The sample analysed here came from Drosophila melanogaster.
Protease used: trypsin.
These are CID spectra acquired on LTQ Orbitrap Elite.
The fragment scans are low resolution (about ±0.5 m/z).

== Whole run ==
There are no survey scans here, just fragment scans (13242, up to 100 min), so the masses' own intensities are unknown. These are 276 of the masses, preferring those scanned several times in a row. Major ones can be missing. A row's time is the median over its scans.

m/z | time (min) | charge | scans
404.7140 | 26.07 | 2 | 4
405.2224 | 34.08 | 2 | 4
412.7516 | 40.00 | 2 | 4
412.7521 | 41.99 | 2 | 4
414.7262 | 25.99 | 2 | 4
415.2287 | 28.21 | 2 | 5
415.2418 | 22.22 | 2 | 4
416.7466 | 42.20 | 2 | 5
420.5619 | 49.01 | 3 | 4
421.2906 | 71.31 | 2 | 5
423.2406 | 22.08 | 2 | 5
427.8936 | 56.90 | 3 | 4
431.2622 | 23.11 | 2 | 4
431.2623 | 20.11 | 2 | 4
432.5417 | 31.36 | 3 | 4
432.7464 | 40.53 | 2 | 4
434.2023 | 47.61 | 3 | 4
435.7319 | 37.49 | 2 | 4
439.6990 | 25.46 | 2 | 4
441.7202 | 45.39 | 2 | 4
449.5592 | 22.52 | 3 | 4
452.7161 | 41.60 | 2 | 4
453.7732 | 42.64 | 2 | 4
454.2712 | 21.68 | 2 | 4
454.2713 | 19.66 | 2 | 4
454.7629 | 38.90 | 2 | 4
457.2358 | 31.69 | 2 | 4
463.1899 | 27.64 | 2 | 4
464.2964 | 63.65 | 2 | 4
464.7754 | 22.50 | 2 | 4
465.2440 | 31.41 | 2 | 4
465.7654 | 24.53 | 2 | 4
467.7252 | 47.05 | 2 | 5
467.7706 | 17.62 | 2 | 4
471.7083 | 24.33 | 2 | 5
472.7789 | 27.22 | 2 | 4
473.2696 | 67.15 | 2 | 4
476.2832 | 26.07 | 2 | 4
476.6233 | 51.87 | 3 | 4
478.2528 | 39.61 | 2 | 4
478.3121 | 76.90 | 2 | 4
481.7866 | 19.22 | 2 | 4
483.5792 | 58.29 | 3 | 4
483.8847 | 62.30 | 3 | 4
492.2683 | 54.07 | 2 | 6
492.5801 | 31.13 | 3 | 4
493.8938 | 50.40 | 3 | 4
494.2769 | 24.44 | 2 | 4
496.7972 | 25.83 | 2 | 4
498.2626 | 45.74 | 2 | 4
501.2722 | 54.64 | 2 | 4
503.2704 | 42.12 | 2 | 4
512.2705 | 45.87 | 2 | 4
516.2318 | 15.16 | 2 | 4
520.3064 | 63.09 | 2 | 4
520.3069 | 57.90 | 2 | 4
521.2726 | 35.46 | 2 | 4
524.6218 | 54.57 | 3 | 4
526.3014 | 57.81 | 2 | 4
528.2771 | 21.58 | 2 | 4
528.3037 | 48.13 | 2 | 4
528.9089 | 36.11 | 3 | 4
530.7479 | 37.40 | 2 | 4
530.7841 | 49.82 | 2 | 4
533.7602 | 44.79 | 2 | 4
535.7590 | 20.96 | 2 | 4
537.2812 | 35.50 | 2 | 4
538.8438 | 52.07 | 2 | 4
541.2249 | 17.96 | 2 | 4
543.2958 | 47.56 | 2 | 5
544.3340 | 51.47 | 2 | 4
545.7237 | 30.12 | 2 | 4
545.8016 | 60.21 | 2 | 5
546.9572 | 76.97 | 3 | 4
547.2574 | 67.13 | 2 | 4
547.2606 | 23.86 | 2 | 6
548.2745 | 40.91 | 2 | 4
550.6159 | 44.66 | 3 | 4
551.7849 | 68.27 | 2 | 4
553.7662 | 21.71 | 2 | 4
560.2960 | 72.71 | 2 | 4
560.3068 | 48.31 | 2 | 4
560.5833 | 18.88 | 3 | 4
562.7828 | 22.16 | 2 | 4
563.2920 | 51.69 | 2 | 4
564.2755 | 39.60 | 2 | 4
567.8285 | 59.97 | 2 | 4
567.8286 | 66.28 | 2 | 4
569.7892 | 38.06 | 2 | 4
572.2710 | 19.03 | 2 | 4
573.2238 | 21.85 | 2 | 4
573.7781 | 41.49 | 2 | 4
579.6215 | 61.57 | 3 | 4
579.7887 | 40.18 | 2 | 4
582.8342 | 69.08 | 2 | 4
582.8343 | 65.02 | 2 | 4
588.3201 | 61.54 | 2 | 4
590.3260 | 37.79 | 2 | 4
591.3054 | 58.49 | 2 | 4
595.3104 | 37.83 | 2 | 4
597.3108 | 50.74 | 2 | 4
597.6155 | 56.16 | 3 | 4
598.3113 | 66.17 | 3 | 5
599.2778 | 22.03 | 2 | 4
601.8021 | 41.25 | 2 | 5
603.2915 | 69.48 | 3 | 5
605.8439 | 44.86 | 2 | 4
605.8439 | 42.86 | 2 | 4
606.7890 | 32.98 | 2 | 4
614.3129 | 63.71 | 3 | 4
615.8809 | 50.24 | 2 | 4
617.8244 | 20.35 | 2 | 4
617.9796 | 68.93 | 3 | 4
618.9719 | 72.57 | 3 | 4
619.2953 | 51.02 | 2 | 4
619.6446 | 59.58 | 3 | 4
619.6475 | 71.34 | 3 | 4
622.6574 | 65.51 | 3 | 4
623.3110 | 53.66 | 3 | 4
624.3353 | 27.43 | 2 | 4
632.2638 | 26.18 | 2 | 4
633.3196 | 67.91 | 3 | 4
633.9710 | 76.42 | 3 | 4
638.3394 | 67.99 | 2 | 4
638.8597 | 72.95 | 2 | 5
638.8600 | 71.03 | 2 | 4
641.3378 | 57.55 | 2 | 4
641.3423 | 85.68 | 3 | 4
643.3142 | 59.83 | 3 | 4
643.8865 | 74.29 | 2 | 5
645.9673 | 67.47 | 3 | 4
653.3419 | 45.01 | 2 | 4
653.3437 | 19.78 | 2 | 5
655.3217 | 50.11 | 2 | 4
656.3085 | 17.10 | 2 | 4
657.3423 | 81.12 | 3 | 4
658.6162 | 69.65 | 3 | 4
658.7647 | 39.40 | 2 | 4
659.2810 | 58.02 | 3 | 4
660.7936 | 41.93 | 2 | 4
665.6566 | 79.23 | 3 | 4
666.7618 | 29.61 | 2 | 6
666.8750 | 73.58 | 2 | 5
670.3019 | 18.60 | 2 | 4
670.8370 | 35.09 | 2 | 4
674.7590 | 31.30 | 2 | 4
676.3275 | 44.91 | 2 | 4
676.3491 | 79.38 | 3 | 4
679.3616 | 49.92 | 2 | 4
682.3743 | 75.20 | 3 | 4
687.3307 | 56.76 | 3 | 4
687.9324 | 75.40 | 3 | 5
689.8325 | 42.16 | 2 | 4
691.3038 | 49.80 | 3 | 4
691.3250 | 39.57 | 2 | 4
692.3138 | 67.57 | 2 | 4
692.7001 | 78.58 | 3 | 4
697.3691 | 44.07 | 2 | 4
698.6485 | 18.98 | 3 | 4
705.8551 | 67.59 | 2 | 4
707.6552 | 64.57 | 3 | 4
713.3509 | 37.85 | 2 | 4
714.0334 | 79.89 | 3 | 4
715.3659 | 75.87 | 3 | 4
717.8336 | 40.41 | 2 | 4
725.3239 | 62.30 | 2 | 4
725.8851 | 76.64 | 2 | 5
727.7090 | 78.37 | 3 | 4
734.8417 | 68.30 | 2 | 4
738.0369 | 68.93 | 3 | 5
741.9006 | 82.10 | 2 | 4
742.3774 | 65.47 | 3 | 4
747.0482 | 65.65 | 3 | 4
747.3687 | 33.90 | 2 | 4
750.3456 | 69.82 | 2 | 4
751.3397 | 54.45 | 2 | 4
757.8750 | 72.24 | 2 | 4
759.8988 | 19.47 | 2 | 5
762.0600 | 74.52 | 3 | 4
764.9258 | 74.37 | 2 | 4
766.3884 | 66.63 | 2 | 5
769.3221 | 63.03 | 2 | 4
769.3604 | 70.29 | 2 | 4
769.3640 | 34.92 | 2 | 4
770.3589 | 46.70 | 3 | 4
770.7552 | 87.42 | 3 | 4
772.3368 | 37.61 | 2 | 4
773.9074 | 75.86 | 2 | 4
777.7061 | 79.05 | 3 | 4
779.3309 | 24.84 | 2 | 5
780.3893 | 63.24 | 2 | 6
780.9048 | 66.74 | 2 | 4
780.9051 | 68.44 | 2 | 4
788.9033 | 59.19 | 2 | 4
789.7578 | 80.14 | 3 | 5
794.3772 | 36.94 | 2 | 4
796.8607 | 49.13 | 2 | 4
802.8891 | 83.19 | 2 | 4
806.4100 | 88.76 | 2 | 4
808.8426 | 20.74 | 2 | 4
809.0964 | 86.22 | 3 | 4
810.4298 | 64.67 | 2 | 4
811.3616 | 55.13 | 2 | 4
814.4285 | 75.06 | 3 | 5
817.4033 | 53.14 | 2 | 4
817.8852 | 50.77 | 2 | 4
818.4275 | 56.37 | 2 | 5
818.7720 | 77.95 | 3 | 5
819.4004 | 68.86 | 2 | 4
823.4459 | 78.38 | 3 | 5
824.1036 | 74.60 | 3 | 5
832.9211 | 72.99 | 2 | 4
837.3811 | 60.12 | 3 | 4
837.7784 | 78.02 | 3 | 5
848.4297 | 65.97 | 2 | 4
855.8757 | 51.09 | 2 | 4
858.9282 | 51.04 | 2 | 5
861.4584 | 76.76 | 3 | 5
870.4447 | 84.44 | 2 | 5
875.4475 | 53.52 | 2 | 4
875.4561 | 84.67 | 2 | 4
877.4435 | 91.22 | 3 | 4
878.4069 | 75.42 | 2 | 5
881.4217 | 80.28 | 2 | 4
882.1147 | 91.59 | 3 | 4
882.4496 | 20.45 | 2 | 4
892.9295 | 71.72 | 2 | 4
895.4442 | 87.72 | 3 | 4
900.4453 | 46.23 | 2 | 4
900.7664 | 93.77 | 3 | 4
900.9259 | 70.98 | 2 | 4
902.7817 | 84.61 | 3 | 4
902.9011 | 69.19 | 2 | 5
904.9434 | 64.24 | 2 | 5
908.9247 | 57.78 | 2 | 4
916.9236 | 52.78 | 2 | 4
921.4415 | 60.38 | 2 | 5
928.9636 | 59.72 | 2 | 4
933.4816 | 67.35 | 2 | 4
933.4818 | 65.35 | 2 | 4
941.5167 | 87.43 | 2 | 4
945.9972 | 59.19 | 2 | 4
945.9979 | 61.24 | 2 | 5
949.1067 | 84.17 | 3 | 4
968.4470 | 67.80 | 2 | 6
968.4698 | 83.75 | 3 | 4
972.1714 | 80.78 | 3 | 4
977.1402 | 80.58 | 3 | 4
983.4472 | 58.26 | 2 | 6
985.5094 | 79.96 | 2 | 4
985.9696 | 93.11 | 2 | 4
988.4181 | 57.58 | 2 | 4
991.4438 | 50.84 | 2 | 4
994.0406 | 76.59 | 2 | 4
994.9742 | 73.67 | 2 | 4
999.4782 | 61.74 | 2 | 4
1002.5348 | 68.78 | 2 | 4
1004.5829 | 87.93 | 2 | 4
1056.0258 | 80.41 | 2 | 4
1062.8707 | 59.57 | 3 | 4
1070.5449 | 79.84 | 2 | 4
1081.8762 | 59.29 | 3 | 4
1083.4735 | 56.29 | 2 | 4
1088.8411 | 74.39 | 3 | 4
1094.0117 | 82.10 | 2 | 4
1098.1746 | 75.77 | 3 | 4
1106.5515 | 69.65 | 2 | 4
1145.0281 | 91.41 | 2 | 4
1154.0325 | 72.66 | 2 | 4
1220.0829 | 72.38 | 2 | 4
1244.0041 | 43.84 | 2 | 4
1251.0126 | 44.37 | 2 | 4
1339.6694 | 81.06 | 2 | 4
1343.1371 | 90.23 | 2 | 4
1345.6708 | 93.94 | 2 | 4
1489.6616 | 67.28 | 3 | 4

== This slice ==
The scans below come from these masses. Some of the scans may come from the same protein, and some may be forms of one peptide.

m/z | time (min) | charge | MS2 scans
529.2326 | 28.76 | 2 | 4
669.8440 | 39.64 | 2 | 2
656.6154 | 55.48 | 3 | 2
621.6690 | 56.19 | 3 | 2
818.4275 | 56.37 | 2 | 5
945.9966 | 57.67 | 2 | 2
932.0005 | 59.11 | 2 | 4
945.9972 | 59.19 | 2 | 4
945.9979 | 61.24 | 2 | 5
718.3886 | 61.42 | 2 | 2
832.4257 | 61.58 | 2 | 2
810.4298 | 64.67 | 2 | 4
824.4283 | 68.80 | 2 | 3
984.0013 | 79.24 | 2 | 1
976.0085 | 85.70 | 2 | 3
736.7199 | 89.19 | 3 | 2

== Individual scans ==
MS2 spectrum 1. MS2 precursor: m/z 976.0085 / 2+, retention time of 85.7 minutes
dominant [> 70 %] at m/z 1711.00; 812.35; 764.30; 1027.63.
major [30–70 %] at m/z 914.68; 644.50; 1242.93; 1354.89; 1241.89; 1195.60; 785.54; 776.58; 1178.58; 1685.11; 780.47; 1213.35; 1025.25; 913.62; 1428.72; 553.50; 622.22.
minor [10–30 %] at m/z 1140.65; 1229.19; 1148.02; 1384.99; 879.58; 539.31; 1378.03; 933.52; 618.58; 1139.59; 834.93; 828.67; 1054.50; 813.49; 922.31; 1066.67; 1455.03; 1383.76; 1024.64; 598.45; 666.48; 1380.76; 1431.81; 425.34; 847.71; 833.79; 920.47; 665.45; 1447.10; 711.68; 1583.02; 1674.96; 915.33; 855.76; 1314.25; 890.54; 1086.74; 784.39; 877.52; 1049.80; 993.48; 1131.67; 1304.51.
Leading candidate: LQQDIITLLEYDDLMK (confidence 0.30)
Annotation:
* 784.39 = y6
* 913.62 = y7
* 1139.59 = y9
* 855.76 = y14++
* 598.45 = b5
* 812.35 = b7
* 813.49 = b7 isotope

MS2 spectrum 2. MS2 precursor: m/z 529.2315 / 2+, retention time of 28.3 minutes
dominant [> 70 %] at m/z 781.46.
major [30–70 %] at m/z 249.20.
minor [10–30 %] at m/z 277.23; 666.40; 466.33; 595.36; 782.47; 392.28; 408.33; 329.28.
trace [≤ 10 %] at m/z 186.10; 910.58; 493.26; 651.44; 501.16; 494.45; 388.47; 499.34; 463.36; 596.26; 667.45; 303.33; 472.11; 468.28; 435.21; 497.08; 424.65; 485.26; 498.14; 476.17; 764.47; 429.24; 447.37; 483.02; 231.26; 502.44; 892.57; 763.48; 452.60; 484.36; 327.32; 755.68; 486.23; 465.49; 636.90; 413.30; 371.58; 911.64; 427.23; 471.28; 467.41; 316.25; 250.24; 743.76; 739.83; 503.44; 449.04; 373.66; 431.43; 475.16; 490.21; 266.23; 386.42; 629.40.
Leading candidate: FEDAEYQR (confidence 0.99)
Annotation:
* 303.33 = y2
* 466.33 = y3
* 595.36 = y4
* 666.40 = y5
* 781.46 = y6
* 910.58 = y7
* 277.23 = b2
* 392.28 = b3
* 463.36 = b4
* 763.48 = y6-H2O
* 764.47 = y6-NH3
* 892.57 = y7-H2O
* 249.20 = a2
* 467.41 = y3 isotope
* 596.26 = y4 isotope
* 667.45 = y5 isotope
* 782.47 = y6 isotope
* 911.64 = y7 isotope

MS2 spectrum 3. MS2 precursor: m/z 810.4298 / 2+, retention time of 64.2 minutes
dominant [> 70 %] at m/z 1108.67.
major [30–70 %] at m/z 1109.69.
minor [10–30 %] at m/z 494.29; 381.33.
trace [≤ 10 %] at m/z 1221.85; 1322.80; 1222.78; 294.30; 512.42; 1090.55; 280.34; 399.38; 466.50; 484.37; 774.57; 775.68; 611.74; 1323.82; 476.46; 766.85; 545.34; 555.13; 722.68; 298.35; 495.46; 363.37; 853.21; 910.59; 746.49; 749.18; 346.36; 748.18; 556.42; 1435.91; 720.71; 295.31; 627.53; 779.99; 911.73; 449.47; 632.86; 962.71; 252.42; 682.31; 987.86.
Leading candidate: SPLTIPTTSLTEMTK (confidence 0.99)
Annotation:
* 1108.67 = y10
* 555.13 = y10++
* 1221.85 = y11
* 611.74 = y11++
* 1322.80 = y12
* 298.35 = b3
* 399.38 = b4
* 512.42 = b5
* 1090.55 = y10-H2O
* 280.34 = b3-H2O
* 381.33 = b4-H2O
* 494.29 = b5-H2O
* 484.37 = a5
* 495.46 = b5-H2O isotope
* 1109.69 = y10 isotope
* 1222.78 = y11 isotope
* 1323.82 = y12 isotope

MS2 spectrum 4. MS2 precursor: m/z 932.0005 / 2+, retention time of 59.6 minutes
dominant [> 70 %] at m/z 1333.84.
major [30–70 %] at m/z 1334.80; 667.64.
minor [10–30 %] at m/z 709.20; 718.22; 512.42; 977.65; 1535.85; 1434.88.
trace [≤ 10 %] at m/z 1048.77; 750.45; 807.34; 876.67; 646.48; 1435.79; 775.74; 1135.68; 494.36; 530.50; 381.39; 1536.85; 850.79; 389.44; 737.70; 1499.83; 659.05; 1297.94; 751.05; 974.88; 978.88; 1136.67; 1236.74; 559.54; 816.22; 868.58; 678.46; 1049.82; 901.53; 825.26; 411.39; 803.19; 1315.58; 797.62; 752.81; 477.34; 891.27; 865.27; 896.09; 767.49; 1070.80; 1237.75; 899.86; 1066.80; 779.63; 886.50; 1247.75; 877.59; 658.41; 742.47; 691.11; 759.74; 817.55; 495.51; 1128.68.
Leading candidate: TLLTTPTSATTESGIEIK (confidence 0.99)
Annotation:
* 389.44 = y3
* 559.54 = y5
* 646.48 = y6
* 876.67 = y8
* 977.65 = y9
* 1048.77 = y10
* 1135.68 = y11
* 1236.74 = y12
* 1333.84 = y13
* 667.64 = y13++
* 1434.88 = y14
* 718.22 = y14++
* 1535.85 = y15
* 825.26 = y16++
* 530.50 = b5
* 886.50 = b9
* 709.20 = y14-H2O++
* 411.39 = b4-H2O
* 512.42 = b5-H2O
* 797.62 = b8-H2O
* 868.58 = b9-H2O
* 1070.80 = b11-H2O
* 877.59 = y8 isotope
* 1049.82 = y10 isotope
* 1136.67 = y11 isotope
* 1237.75 = y12 isotope
* 1334.80 = y13 isotope
* 1435.79 = y14 isotope
* 1536.85 = y15 isotope

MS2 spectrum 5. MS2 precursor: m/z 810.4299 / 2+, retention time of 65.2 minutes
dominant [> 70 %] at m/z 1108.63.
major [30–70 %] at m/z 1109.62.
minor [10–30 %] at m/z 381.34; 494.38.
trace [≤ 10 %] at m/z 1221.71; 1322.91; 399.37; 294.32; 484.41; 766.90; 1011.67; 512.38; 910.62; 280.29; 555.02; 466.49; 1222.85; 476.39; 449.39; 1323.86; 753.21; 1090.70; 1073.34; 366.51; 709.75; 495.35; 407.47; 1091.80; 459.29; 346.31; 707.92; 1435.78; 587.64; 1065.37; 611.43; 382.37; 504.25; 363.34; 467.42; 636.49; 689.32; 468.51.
Same precursor as scan 3. Shared peaks include that scan's b4, b5, y10, y10++, y11 and y12.
Leading candidate: SPLTIPTTSLTEMTK (confidence 0.99)
Annotation:
* 910.62 = y8
* 1108.63 = y10
* 555.02 = y10++
* 1221.71 = y11
* 1322.91 = y12
* 766.90 = y14++
* 399.37 = b4
* 512.38 = b5
* 1090.70 = y10-H2O
* 280.29 = b3-H2O
* 381.34 = b4-H2O
* 494.38 = b5-H2O
* 484.41 = a5
* 382.37 = b4-H2O isotope
* 495.35 = b5-H2O isotope
* 1091.80 = y10-H2O isotope
* 1109.62 = y10 isotope
* 1222.85 = y11 isotope
* 1323.86 = y12 isotope

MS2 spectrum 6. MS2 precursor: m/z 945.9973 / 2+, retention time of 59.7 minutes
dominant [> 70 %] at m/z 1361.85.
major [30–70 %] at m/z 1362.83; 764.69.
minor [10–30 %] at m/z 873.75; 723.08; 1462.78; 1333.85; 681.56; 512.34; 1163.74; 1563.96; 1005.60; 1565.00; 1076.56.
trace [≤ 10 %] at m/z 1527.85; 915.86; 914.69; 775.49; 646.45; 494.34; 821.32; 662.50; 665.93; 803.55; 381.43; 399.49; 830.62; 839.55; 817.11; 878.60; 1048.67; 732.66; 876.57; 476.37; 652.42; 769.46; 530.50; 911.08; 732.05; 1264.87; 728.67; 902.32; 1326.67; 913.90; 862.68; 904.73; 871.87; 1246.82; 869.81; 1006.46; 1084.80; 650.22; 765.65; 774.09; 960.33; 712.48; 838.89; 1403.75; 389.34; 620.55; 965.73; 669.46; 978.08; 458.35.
Leading candidate: TLLTTPTSAT(+27.99)TESGIEIK (confidence 0.45); TLLTTPTSATT(+27.99)ESGIEIK (confidence 0.35); TLLTTPTS(+27.99)ATTESGIEIK (confidence 0.10)
Too few site-determining ions to place the modification firmly.
Annotation (top candidate):
* 389.34 = y3
* 646.45 = y6
* 775.49 = y7
* 876.57 = y8
* 1005.60 = y9
* 1076.56 = y10
* 1163.74 = y11
* 1361.85 = y13
* 681.56 = y13++
* 1462.78 = y14
* 732.05 = y14++
* 1563.96 = y15
* 723.08 = y14-H2O++
* 512.34 = b5-H2O
* 1006.46 = y9 isotope
* 1362.83 = y13 isotope
* 1565.00 = y15 isotope

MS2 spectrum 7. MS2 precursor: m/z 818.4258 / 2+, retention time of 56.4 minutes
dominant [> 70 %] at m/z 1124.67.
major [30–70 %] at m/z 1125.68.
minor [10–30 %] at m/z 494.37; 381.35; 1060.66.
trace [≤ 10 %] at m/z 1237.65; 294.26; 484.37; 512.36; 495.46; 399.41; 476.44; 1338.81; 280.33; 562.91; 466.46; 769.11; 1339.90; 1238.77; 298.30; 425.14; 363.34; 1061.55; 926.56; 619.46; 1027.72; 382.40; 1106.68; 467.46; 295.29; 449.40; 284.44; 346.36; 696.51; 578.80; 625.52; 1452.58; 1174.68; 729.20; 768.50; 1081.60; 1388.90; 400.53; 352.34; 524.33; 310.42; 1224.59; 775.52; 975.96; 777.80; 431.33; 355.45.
Relative to scan 5, this peptide measures about 15.99 Da heavier. Recurring here: scan 5's b4 and b5. Moved by the same mass, divided by the ion's charge: that scan's y10 to 1124.67, y10++ to 562.91, y11 to 1237.65, y12 to 1338.81.
Leading candidate: SPLTIPTTSLTEM(+15.99)TK (confidence 0.99)
Annotation:
* 524.33 = y4
* 1124.67 = y10
* 562.91 = y10++
* 1237.65 = y11
* 1338.81 = y12
* 298.30 = b3
* 399.41 = b4
* 512.36 = b5
* 280.33 = b3-H2O
* 381.35 = b4-H2O
* 494.37 = b5-H2O
* 484.37 = a5
* 382.40 = b4-H2O isotope
* 400.53 = b4 isotope
* 495.46 = b5-H2O isotope
* 1125.68 = y10 isotope
* 1238.77 = y11 isotope
* 1339.90 = y12 isotope

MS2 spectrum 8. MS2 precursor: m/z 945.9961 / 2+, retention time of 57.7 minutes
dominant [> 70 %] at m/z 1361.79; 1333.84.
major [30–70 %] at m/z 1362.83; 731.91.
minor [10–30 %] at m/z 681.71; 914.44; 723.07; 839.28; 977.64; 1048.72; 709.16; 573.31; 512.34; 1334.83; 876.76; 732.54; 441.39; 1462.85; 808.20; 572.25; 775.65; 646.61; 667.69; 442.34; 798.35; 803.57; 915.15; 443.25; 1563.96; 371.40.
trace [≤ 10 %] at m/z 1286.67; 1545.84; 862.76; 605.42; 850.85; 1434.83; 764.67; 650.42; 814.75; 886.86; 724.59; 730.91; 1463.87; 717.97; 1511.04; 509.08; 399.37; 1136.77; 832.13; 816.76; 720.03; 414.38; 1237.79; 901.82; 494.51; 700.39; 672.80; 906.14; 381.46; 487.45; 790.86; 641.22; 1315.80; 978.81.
Leading candidate: TLLTTPTS(+27.99)ATTESGIEIK (confidence 0.45); TLLTTPT(+27.99)SATTESGIEIK (confidence 0.30); TLLTT(+27.99)PTSATTESGIEIK (confidence 0.05); TLLT(+27.99)TPTSATTESGIEIK (confidence 0.05)
Too few site-determining ions to place the modification firmly.
Annotation (top candidate):
* 646.61 = y6
* 775.65 = y7
* 876.76 = y8
* 977.64 = y9
* 1048.72 = y10
* 1361.79 = y13
* 681.71 = y13++
* 1462.85 = y14
* 731.91 = y14++
* 1563.96 = y15
* 839.28 = y16++
* 914.44 = b9
* 371.40 = y3-H2O
* 1545.84 = y15-H2O
* 512.34 = b5-H2O
* 1315.80 = b13-NH3
* 700.39 = a7
* 978.81 = y9 isotope
* 1362.83 = y13 isotope
* 1463.87 = y14 isotope

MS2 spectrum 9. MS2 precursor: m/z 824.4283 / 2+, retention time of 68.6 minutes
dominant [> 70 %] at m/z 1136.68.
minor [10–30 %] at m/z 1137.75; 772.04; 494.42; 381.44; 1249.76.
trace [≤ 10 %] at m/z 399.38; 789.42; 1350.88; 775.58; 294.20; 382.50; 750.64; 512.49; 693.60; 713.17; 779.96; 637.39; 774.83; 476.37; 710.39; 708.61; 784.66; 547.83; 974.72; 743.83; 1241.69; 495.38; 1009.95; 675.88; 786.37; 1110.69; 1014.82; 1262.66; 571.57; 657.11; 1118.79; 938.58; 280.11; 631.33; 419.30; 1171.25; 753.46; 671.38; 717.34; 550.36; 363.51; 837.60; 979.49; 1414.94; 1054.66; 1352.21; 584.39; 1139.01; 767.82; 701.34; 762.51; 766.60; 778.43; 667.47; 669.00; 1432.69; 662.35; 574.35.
Compared with scan 5, the neutral mass is about 28.00 Da heavier. Shared peaks include scan 5's b4 and b5. Moved by the same mass: scan 5's y8 to 938.58, y10 to 1136.68, y11 to 1249.76, y12 to 1350.88.
Leading candidate: SPLTIPTTSLTEMT(+27.99)K (confidence 0.70); SPLTIPTTSLT(+27.99)EMTK (confidence 0.15)
Too few site-determining ions to place the modification firmly.
Annotation (top candidate):
* 637.39 = y5
* 750.64 = y6
* 837.60 = y7
* 419.30 = y7++
* 938.58 = y8
* 1136.68 = y10
* 1249.76 = y11
* 1350.88 = y12
* 399.38 = b4
* 512.49 = b5
* 1241.69 = b12
* 772.04 = y14-H2O++
* 381.44 = b4-H2O
* 494.42 = b5-H2O
* 1137.75 = y10 isotope

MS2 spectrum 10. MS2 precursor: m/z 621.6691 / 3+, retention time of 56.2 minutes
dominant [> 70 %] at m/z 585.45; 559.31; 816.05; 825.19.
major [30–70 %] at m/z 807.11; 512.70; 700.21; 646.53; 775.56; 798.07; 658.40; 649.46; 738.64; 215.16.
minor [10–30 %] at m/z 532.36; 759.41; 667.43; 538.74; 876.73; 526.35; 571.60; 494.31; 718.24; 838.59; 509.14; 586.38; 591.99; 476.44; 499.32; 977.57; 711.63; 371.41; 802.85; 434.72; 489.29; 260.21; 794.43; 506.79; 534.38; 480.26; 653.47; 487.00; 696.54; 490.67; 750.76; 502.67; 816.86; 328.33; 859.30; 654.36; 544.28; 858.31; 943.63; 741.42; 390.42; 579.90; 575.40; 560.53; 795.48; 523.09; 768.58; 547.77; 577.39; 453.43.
Same neutral mass as scan 4, in a different charge state, but 3 min earlier. Recurring here: that scan's y5, y6, y8, y9, y13++, y14++ and y16++.
Leading candidate: TLLTTPTSATTESGIEIK (confidence 0.99)
Annotation:
* 260.21 = y2
* 559.31 = y5
* 646.53 = y6
* 775.56 = y7
* 876.73 = y8
* 977.57 = y9
* 489.29 = y9++
* 667.43 = y13++
* 718.24 = y14++
* 768.58 = y15++
* 825.19 = y16++
* 215.16 = b2
* 328.33 = b3
* 494.31 = b10++
* 802.85 = b16++
* 859.30 = b17++

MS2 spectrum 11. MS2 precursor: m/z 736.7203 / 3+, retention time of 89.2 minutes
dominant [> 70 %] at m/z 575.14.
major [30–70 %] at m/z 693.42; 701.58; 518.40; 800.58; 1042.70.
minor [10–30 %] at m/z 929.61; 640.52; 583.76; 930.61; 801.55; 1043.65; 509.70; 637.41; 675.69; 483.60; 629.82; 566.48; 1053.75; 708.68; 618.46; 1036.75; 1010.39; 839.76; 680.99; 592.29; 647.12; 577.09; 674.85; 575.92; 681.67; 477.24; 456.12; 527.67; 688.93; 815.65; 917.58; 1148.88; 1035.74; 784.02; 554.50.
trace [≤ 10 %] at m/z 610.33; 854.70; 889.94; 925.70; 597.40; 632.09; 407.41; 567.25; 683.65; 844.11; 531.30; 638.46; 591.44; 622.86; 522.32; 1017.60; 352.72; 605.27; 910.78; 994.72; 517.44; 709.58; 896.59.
Leading candidate: QLLQQDIITLLEYDDLM(+15.99)K (confidence 0.99)
Annotation:
* 407.41 = y3
* 637.41 = y5
* 800.58 = y6
* 929.61 = y7
* 1042.70 = y8
* 483.60 = b4
* 839.76 = b7
* 1053.75 = b9
* 527.67 = b9++
* 640.52 = b11++
* 844.11 = b14++
* 1035.74 = b9-H2O
* 518.40 = b9-H2O++
* 1148.88 = b10-H2O
* 575.14 = b10-H2O++
* 638.46 = y5 isotope
* 801.55 = y6 isotope
* 1043.65 = y8 isotope

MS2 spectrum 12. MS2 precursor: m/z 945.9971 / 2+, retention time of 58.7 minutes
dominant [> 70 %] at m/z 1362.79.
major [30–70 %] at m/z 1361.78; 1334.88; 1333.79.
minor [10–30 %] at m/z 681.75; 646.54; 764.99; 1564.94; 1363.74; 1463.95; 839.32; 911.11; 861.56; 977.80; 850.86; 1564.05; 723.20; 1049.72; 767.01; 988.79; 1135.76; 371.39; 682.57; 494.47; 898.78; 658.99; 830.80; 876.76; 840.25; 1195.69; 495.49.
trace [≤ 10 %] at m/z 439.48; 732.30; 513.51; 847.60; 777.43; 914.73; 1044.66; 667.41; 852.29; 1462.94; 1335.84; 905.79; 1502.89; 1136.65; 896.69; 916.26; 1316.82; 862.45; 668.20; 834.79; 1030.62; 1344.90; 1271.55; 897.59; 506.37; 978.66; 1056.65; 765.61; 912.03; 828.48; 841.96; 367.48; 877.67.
Leading candidate: TLLTT(+27.99)PTSATTESGIEIK (confidence 0.35); TLLTTPT(+27.99)SATTESGIEIK (confidence 0.20); TLLT(+27.99)TPTSATTESGIEIK (confidence 0.20)
Too few site-determining ions to place the modification firmly.
Annotation (top candidate):
* 646.54 = y6
* 876.76 = y8
* 977.80 = y9
* 1135.76 = y11
* 1333.79 = y13
* 667.41 = y13++
* 1462.94 = y14
* 732.30 = y14++
* 1564.05 = y15
* 839.32 = y16++
* 914.73 = b9
* 1502.89 = b15
* 371.39 = y3-H2O
* 1030.62 = y10-H2O
* 1316.82 = y13-NH3
* 723.20 = y14-H2O++
* 896.69 = b9-H2O
* 1361.78 = a14
* 877.67 = y8 isotope
* 978.66 = y9 isotope
* 1136.65 = y11 isotope

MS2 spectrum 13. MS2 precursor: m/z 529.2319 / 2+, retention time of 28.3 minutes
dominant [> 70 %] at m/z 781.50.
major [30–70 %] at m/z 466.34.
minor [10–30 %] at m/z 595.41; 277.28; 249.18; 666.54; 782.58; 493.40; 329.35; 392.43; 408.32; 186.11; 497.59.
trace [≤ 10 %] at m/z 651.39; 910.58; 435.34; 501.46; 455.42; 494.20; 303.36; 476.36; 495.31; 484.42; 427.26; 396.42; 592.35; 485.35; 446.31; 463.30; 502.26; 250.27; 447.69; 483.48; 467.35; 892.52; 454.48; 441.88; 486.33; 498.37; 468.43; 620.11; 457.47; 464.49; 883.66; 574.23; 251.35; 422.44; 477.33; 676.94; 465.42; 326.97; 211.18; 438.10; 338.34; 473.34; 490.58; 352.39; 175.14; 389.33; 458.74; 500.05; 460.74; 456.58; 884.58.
The same precursor as scan 2 and at about the same time. Recurring here: scan 2's b3, b4, y2, y3, y4, y5, y6 and y7.
Leading candidate: FEDAEYQR (confidence 0.99)
Annotation:
* 303.36 = y2
* 466.34 = y3
* 595.41 = y4
* 666.54 = y5
* 781.50 = y6
* 910.58 = y7
* 277.28 = b2
* 392.43 = b3
* 463.30 = b4
* 592.35 = b5
* 892.52 = y7-H2O
* 249.18 = a2
* 435.34 = a4
* 467.35 = y3 isotope
* 782.58 = y6 isotope

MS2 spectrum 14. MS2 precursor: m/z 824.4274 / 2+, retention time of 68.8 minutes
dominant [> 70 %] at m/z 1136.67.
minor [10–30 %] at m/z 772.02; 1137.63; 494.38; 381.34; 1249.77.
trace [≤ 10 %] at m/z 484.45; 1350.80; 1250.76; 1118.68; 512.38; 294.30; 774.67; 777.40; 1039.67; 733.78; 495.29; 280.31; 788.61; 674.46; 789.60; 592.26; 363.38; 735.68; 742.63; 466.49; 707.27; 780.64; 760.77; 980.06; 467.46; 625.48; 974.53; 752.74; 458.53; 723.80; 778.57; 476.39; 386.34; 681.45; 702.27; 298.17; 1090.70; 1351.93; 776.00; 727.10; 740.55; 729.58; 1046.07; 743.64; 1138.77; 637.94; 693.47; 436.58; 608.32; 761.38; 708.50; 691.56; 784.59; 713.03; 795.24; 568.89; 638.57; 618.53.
Leading candidate: SPLTIPTTS(+27.99)LTEMTK (confidence 0.10); SPLTIPTT(+27.99)SLTEMTK (confidence 0.05); SPLTIPTTSLTEMT(+27.99)K (confidence 0.05); SPLTIPTTSLT(+27.99)EMTK (confidence 0.05)
Too few site-determining ions to place the modification firmly.
Annotation (top candidate):
* 1136.67 = y10
* 1249.77 = y11
* 625.48 = y11++
* 1350.80 = y12
* 298.17 = b3
* 512.38 = b5
* 1118.68 = y10-H2O
* 772.02 = y14-H2O++
* 280.31 = b3-H2O
* 381.34 = b4-H2O
* 494.38 = b5-H2O
* 484.45 = a5
* 495.29 = b5-H2O isotope
* 1137.63 = y10 isotope
* 1250.76 = y11 isotope
* 1351.93 = y12 isotope

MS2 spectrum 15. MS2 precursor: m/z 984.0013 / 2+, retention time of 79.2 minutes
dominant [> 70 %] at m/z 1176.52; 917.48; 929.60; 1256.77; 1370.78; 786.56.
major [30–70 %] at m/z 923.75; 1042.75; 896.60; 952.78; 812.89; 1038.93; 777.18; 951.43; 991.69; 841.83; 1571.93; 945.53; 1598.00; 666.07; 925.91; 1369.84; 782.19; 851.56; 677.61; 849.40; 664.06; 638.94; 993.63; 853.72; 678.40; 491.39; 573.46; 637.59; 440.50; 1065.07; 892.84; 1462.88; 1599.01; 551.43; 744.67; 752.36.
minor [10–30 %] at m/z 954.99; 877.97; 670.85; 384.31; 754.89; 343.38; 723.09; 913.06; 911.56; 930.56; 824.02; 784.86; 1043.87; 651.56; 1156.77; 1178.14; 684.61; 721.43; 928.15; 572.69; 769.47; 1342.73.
Leading candidate: LQQDIITLLEYDDLM(+15.99)K (confidence 0.30)
Annotation:
* 637.59 = y5
* 929.60 = y7
* 1042.75 = y8
* 1256.77 = y10
* 1369.84 = y11
* 1598.00 = y13
* 812.89 = b7
* 925.91 = b8
* 1038.93 = b9
* 911.56 = y7-H2O
* 784.86 = a7
* 930.56 = y7 isotope
* 1043.87 = y8 isotope
* 1599.01 = y13 isotope

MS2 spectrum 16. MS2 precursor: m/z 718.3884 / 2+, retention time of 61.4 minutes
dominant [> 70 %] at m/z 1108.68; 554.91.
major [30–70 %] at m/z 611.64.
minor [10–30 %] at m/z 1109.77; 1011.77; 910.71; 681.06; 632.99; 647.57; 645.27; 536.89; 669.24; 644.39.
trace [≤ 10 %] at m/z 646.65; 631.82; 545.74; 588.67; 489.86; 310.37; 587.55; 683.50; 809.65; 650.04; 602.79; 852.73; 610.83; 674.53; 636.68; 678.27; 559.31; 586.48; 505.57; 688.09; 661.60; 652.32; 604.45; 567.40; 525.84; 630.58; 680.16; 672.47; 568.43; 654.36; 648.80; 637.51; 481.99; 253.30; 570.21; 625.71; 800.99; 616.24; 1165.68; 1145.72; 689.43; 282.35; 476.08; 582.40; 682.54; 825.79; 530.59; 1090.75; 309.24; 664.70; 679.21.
Compared with scan 3, the neutral mass is about 184.08 Da lighter. Shared peaks include scan 3's y10, y10++ and y11++.
Leading candidate: LTIPTTSLTEMTK (confidence 0.99)
Annotation:
* 809.65 = y7
* 1011.77 = y9
* 1108.68 = y10
* 554.91 = y10++
* 611.64 = y11++
* 1090.75 = y10-H2O
* 310.37 = b3-H2O
* 910.71 = y8 or b9-H2O
* 1109.77 = y10 isotope

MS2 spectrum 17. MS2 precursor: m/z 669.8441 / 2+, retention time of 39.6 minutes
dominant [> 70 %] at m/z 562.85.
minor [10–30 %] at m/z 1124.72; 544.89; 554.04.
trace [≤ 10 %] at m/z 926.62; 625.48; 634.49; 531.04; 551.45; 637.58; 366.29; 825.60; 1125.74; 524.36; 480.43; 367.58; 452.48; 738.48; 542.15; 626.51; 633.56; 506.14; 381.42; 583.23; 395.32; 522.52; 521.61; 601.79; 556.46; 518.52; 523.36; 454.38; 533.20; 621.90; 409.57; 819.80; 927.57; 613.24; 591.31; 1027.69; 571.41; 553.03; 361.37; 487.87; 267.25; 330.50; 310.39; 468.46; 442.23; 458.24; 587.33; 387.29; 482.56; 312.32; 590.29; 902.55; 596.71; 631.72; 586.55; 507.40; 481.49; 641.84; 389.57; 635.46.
Against scan 7, the neutral mass is about 297.16 Da lighter. Shared peaks include scan 7's y4, y10 and y10++.
Leading candidate: TIPTTSLTEM(+15.99)TK (confidence 0.99)
Annotation:
* 524.36 = y4
* 625.48 = y5
* 738.48 = y6
* 825.60 = y7
* 1124.72 = y10
* 562.85 = y10++
* 554.04 = y10-H2O++
* 626.51 = y5 isotope
* 1125.74 = y10 isotope

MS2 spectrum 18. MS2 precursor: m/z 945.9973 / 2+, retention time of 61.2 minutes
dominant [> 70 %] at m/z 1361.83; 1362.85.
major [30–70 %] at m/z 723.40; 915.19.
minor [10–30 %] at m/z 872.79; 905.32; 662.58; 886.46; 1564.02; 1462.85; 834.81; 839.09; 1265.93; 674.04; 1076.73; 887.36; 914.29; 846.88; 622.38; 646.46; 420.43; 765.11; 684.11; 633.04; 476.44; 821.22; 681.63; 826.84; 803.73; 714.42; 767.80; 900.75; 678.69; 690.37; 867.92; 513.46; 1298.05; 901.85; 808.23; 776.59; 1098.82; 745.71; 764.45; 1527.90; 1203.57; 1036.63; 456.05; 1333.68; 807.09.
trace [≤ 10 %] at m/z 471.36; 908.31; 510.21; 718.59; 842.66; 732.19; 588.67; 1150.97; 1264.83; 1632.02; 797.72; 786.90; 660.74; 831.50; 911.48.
Leading candidate: TLLTTPTSATTES(+27.99)GIEIK (confidence 0.40); TLLTTPTSATT(+27.99)ESGIEIK (confidence 0.25); TLLTTPTSAT(+27.99)TESGIEIK (confidence 0.15)
Too few site-determining ions to place the modification firmly.
Annotation (top candidate):
* 803.73 = y7
* 1076.73 = y10
* 1264.83 = y12
* 633.04 = y12++
* 1361.83 = y13
* 681.63 = y13++
* 1462.85 = y14
* 732.19 = y14++
* 1564.02 = y15
* 839.09 = y16++
* 1632.02 = b16
* 1362.85 = y13 isotope

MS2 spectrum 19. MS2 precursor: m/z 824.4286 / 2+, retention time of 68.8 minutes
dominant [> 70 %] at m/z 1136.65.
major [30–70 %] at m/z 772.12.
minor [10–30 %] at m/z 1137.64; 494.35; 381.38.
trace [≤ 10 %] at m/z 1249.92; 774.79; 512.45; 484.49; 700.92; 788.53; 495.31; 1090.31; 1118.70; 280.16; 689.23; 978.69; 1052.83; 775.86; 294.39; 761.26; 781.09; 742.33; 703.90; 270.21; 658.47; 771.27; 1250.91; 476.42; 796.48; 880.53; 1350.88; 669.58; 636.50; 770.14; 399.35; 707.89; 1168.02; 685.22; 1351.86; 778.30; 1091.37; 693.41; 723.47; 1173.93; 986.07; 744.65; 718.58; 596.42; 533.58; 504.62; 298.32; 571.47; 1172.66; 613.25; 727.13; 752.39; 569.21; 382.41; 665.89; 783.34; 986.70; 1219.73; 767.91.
Leading candidate: SPLTIPTTSLT(+27.99)EMTK (confidence 0.15); SPLTIPTTS(+27.99)LTEMTK (confidence 0.05); SPLTIPTTSLTEMT(+27.99)K (confidence 0.05)
Too few site-determining ions to place the modification firmly.
Annotation (top candidate):
* 1136.65 = y10
* 1249.92 = y11
* 1350.88 = y12
* 781.09 = y14++
* 298.32 = b3
* 399.35 = b4
* 512.45 = b5
* 1118.70 = y10-H2O
* 772.12 = y14-H2O++
* 280.16 = b3-H2O
* 381.38 = b4-H2O
* 494.35 = b5-H2O
* 880.53 = b9-H2O
* 270.21 = a3
* 484.49 = a5
* 382.41 = b4-H2O isotope
* 495.31 = b5-H2O isotope
* 1137.64 = y10 isotope
* 1250.91 = y11 isotope
* 1351.86 = y12 isotope

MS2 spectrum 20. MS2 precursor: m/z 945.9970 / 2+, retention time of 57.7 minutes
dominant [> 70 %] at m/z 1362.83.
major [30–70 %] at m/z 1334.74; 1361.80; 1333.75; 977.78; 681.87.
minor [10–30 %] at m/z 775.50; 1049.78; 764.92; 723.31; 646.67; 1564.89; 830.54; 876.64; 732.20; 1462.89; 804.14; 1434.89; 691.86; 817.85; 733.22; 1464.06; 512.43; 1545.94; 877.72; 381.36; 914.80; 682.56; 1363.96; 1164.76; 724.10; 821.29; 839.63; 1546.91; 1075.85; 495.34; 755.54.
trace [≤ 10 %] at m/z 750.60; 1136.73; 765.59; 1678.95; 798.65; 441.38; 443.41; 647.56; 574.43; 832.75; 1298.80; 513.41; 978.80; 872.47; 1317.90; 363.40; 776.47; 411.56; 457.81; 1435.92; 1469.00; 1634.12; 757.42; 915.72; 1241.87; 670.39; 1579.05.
Leading candidate: TLLTTPTS(+27.99)ATTESGIEIK (confidence 0.20); TLLTTPT(+27.99)SATTESGIEIK (confidence 0.15)
Too few site-determining ions to place the modification firmly.
Annotation (top candidate):
* 775.50 = y7
* 876.64 = y8
* 977.78 = y9
* 1361.80 = y13
* 1462.89 = y14
* 732.20 = y14++
* 757.42 = y7-H2O
* 1545.94 = y15-H2O
* 411.56 = b4-H2O
* 512.43 = b5-H2O
* 776.47 = y7 isotope
* 978.80 = y9 isotope
* 1464.06 = y14 isotope

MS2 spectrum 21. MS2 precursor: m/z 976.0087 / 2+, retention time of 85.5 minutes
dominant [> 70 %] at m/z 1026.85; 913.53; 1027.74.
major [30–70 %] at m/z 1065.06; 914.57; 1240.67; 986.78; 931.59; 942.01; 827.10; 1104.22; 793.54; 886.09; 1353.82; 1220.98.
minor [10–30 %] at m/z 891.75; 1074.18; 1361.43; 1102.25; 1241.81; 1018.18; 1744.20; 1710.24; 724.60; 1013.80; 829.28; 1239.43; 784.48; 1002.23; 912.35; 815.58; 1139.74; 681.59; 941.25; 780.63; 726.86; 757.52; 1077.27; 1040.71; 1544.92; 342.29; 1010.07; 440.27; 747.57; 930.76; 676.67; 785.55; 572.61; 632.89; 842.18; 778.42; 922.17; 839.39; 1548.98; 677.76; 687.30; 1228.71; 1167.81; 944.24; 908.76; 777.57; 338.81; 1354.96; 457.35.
Leading candidate: LQQDIITLLEYDDLMK (confidence 0.70)
Annotation:
* 784.48 = y6
* 913.53 = y7
* 1026.85 = y8
* 1139.74 = y9
* 1240.67 = y10
* 1353.82 = y11
* 1167.81 = b10
* 908.76 = b8-NH3
* 342.29 = a3
* 457.35 = a4
* 914.57 = y7 isotope
* 1027.74 = y8 isotope
* 1241.81 = y10 isotope
* 1354.96 = y11 isotope

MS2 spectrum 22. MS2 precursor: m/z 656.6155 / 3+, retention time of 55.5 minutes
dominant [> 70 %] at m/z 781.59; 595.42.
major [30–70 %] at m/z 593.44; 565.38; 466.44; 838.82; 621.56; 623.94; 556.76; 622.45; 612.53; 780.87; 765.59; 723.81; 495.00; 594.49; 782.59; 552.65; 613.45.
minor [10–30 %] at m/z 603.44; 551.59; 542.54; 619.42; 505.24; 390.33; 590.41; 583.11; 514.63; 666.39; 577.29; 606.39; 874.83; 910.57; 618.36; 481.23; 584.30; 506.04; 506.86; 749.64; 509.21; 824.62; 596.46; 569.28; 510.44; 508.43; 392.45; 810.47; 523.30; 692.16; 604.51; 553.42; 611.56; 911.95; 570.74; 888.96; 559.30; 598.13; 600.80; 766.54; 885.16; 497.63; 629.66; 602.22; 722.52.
Relative to scan 13, the neutral mass is about 910.38 Da heavier. Shared peaks include that scan's y3, y4, y5, y6 and y7.
Leading candidate: EYDDLM(+15.99)KFEDAEYQR (confidence 0.99)
Annotation:
* 466.44 = y3
* 595.42 = y4
* 666.39 = y5
* 781.59 = y6
* 910.57 = y7
* 593.44 = y9++
* 723.81 = y11++
* 780.87 = y12++
* 838.82 = y13++
* 523.30 = b4
* 618.36 = b5-H2O
* 596.46 = y4 isotope
* 782.59 = y6 isotope

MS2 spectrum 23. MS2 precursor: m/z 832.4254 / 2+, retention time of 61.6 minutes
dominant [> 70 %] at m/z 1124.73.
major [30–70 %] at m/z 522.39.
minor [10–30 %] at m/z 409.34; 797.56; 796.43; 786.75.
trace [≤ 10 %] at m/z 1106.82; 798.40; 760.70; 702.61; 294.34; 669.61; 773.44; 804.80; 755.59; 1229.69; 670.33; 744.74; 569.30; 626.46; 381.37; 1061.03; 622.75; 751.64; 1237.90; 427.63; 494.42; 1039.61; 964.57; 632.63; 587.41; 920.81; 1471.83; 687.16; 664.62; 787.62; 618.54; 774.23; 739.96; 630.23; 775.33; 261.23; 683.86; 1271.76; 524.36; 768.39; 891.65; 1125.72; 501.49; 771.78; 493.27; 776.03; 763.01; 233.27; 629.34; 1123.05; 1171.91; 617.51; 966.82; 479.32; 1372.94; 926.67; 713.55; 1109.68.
Leading candidate: (+27.99)-SPLTIPTTSLTEM(+15.99)TK (confidence 0.40); SPLT(+27.99)IPTTSLTEM(+15.99)TK (confidence 0.30); S(+27.99)PLTIPTTSLTEM(+15.99)TK (confidence 0.15)
Too few site-determining ions to place the modification firmly.
Annotation (top candidate):
* 524.36 = y4
* 1124.73 = y10
* 1039.61 = b10
* 409.34 = b4-H2O
* 522.39 = b5-H2O
* 1125.72 = y10 isotope

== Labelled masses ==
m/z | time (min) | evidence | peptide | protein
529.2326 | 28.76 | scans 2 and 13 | FEDAEYQR | tim
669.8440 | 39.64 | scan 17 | TIPTTSLTEM(+15.99)TK | tim
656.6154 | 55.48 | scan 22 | EYDDLM(+15.99)KFEDAEYQR | tim
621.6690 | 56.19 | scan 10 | TLLTTPTSATTESGIEIK | tim
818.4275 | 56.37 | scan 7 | SPLTIPTTSLTEM(+15.99)TK | tim
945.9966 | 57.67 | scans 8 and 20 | TLLTTPTS(+27.99)ATTESGIEIK (site uncertain) | tim
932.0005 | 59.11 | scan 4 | TLLTTPTSATTESGIEIK | tim
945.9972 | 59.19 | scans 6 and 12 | TLLTTPTSAT(+27.99)TESGIEIK (site uncertain) | tim
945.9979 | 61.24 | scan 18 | TLLTTPTSATTES(+27.99)GIEIK (site uncertain) | tim
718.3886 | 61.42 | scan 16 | LTIPTTSLTEMTK | tim
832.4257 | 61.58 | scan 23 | (+27.99)-SPLTIPTTSLTEM(+15.99)TK (site uncertain) | tim
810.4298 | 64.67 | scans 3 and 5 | SPLTIPTTSLTEMTK | tim
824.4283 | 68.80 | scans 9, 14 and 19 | SPLTIPTTSLTEMT(+27.99)K (site uncertain) | tim
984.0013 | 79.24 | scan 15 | LQQDIITLLEYDDLM(+15.99)K (only a guess) | tim, if the peptide is right
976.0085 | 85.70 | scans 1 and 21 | LQQDIITLLEYDDLMK (uncertain) | tim, if the peptide is right
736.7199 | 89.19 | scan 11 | QLLQQDIITLLEYDDLM(+15.99)K | tim

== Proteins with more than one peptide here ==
- Scans 2, 3, 4, 5, 6, 7, 8, 9, 10, 11, 13, 16, 17, 18, 22 and 23: 7 peptides of Protein timeless (tim, P49021). These scans cover residues 868-882 and 938-981 of its 1398 residues. Scans 1, 12, 14, 15, 19, 20 and 21 may belong here too.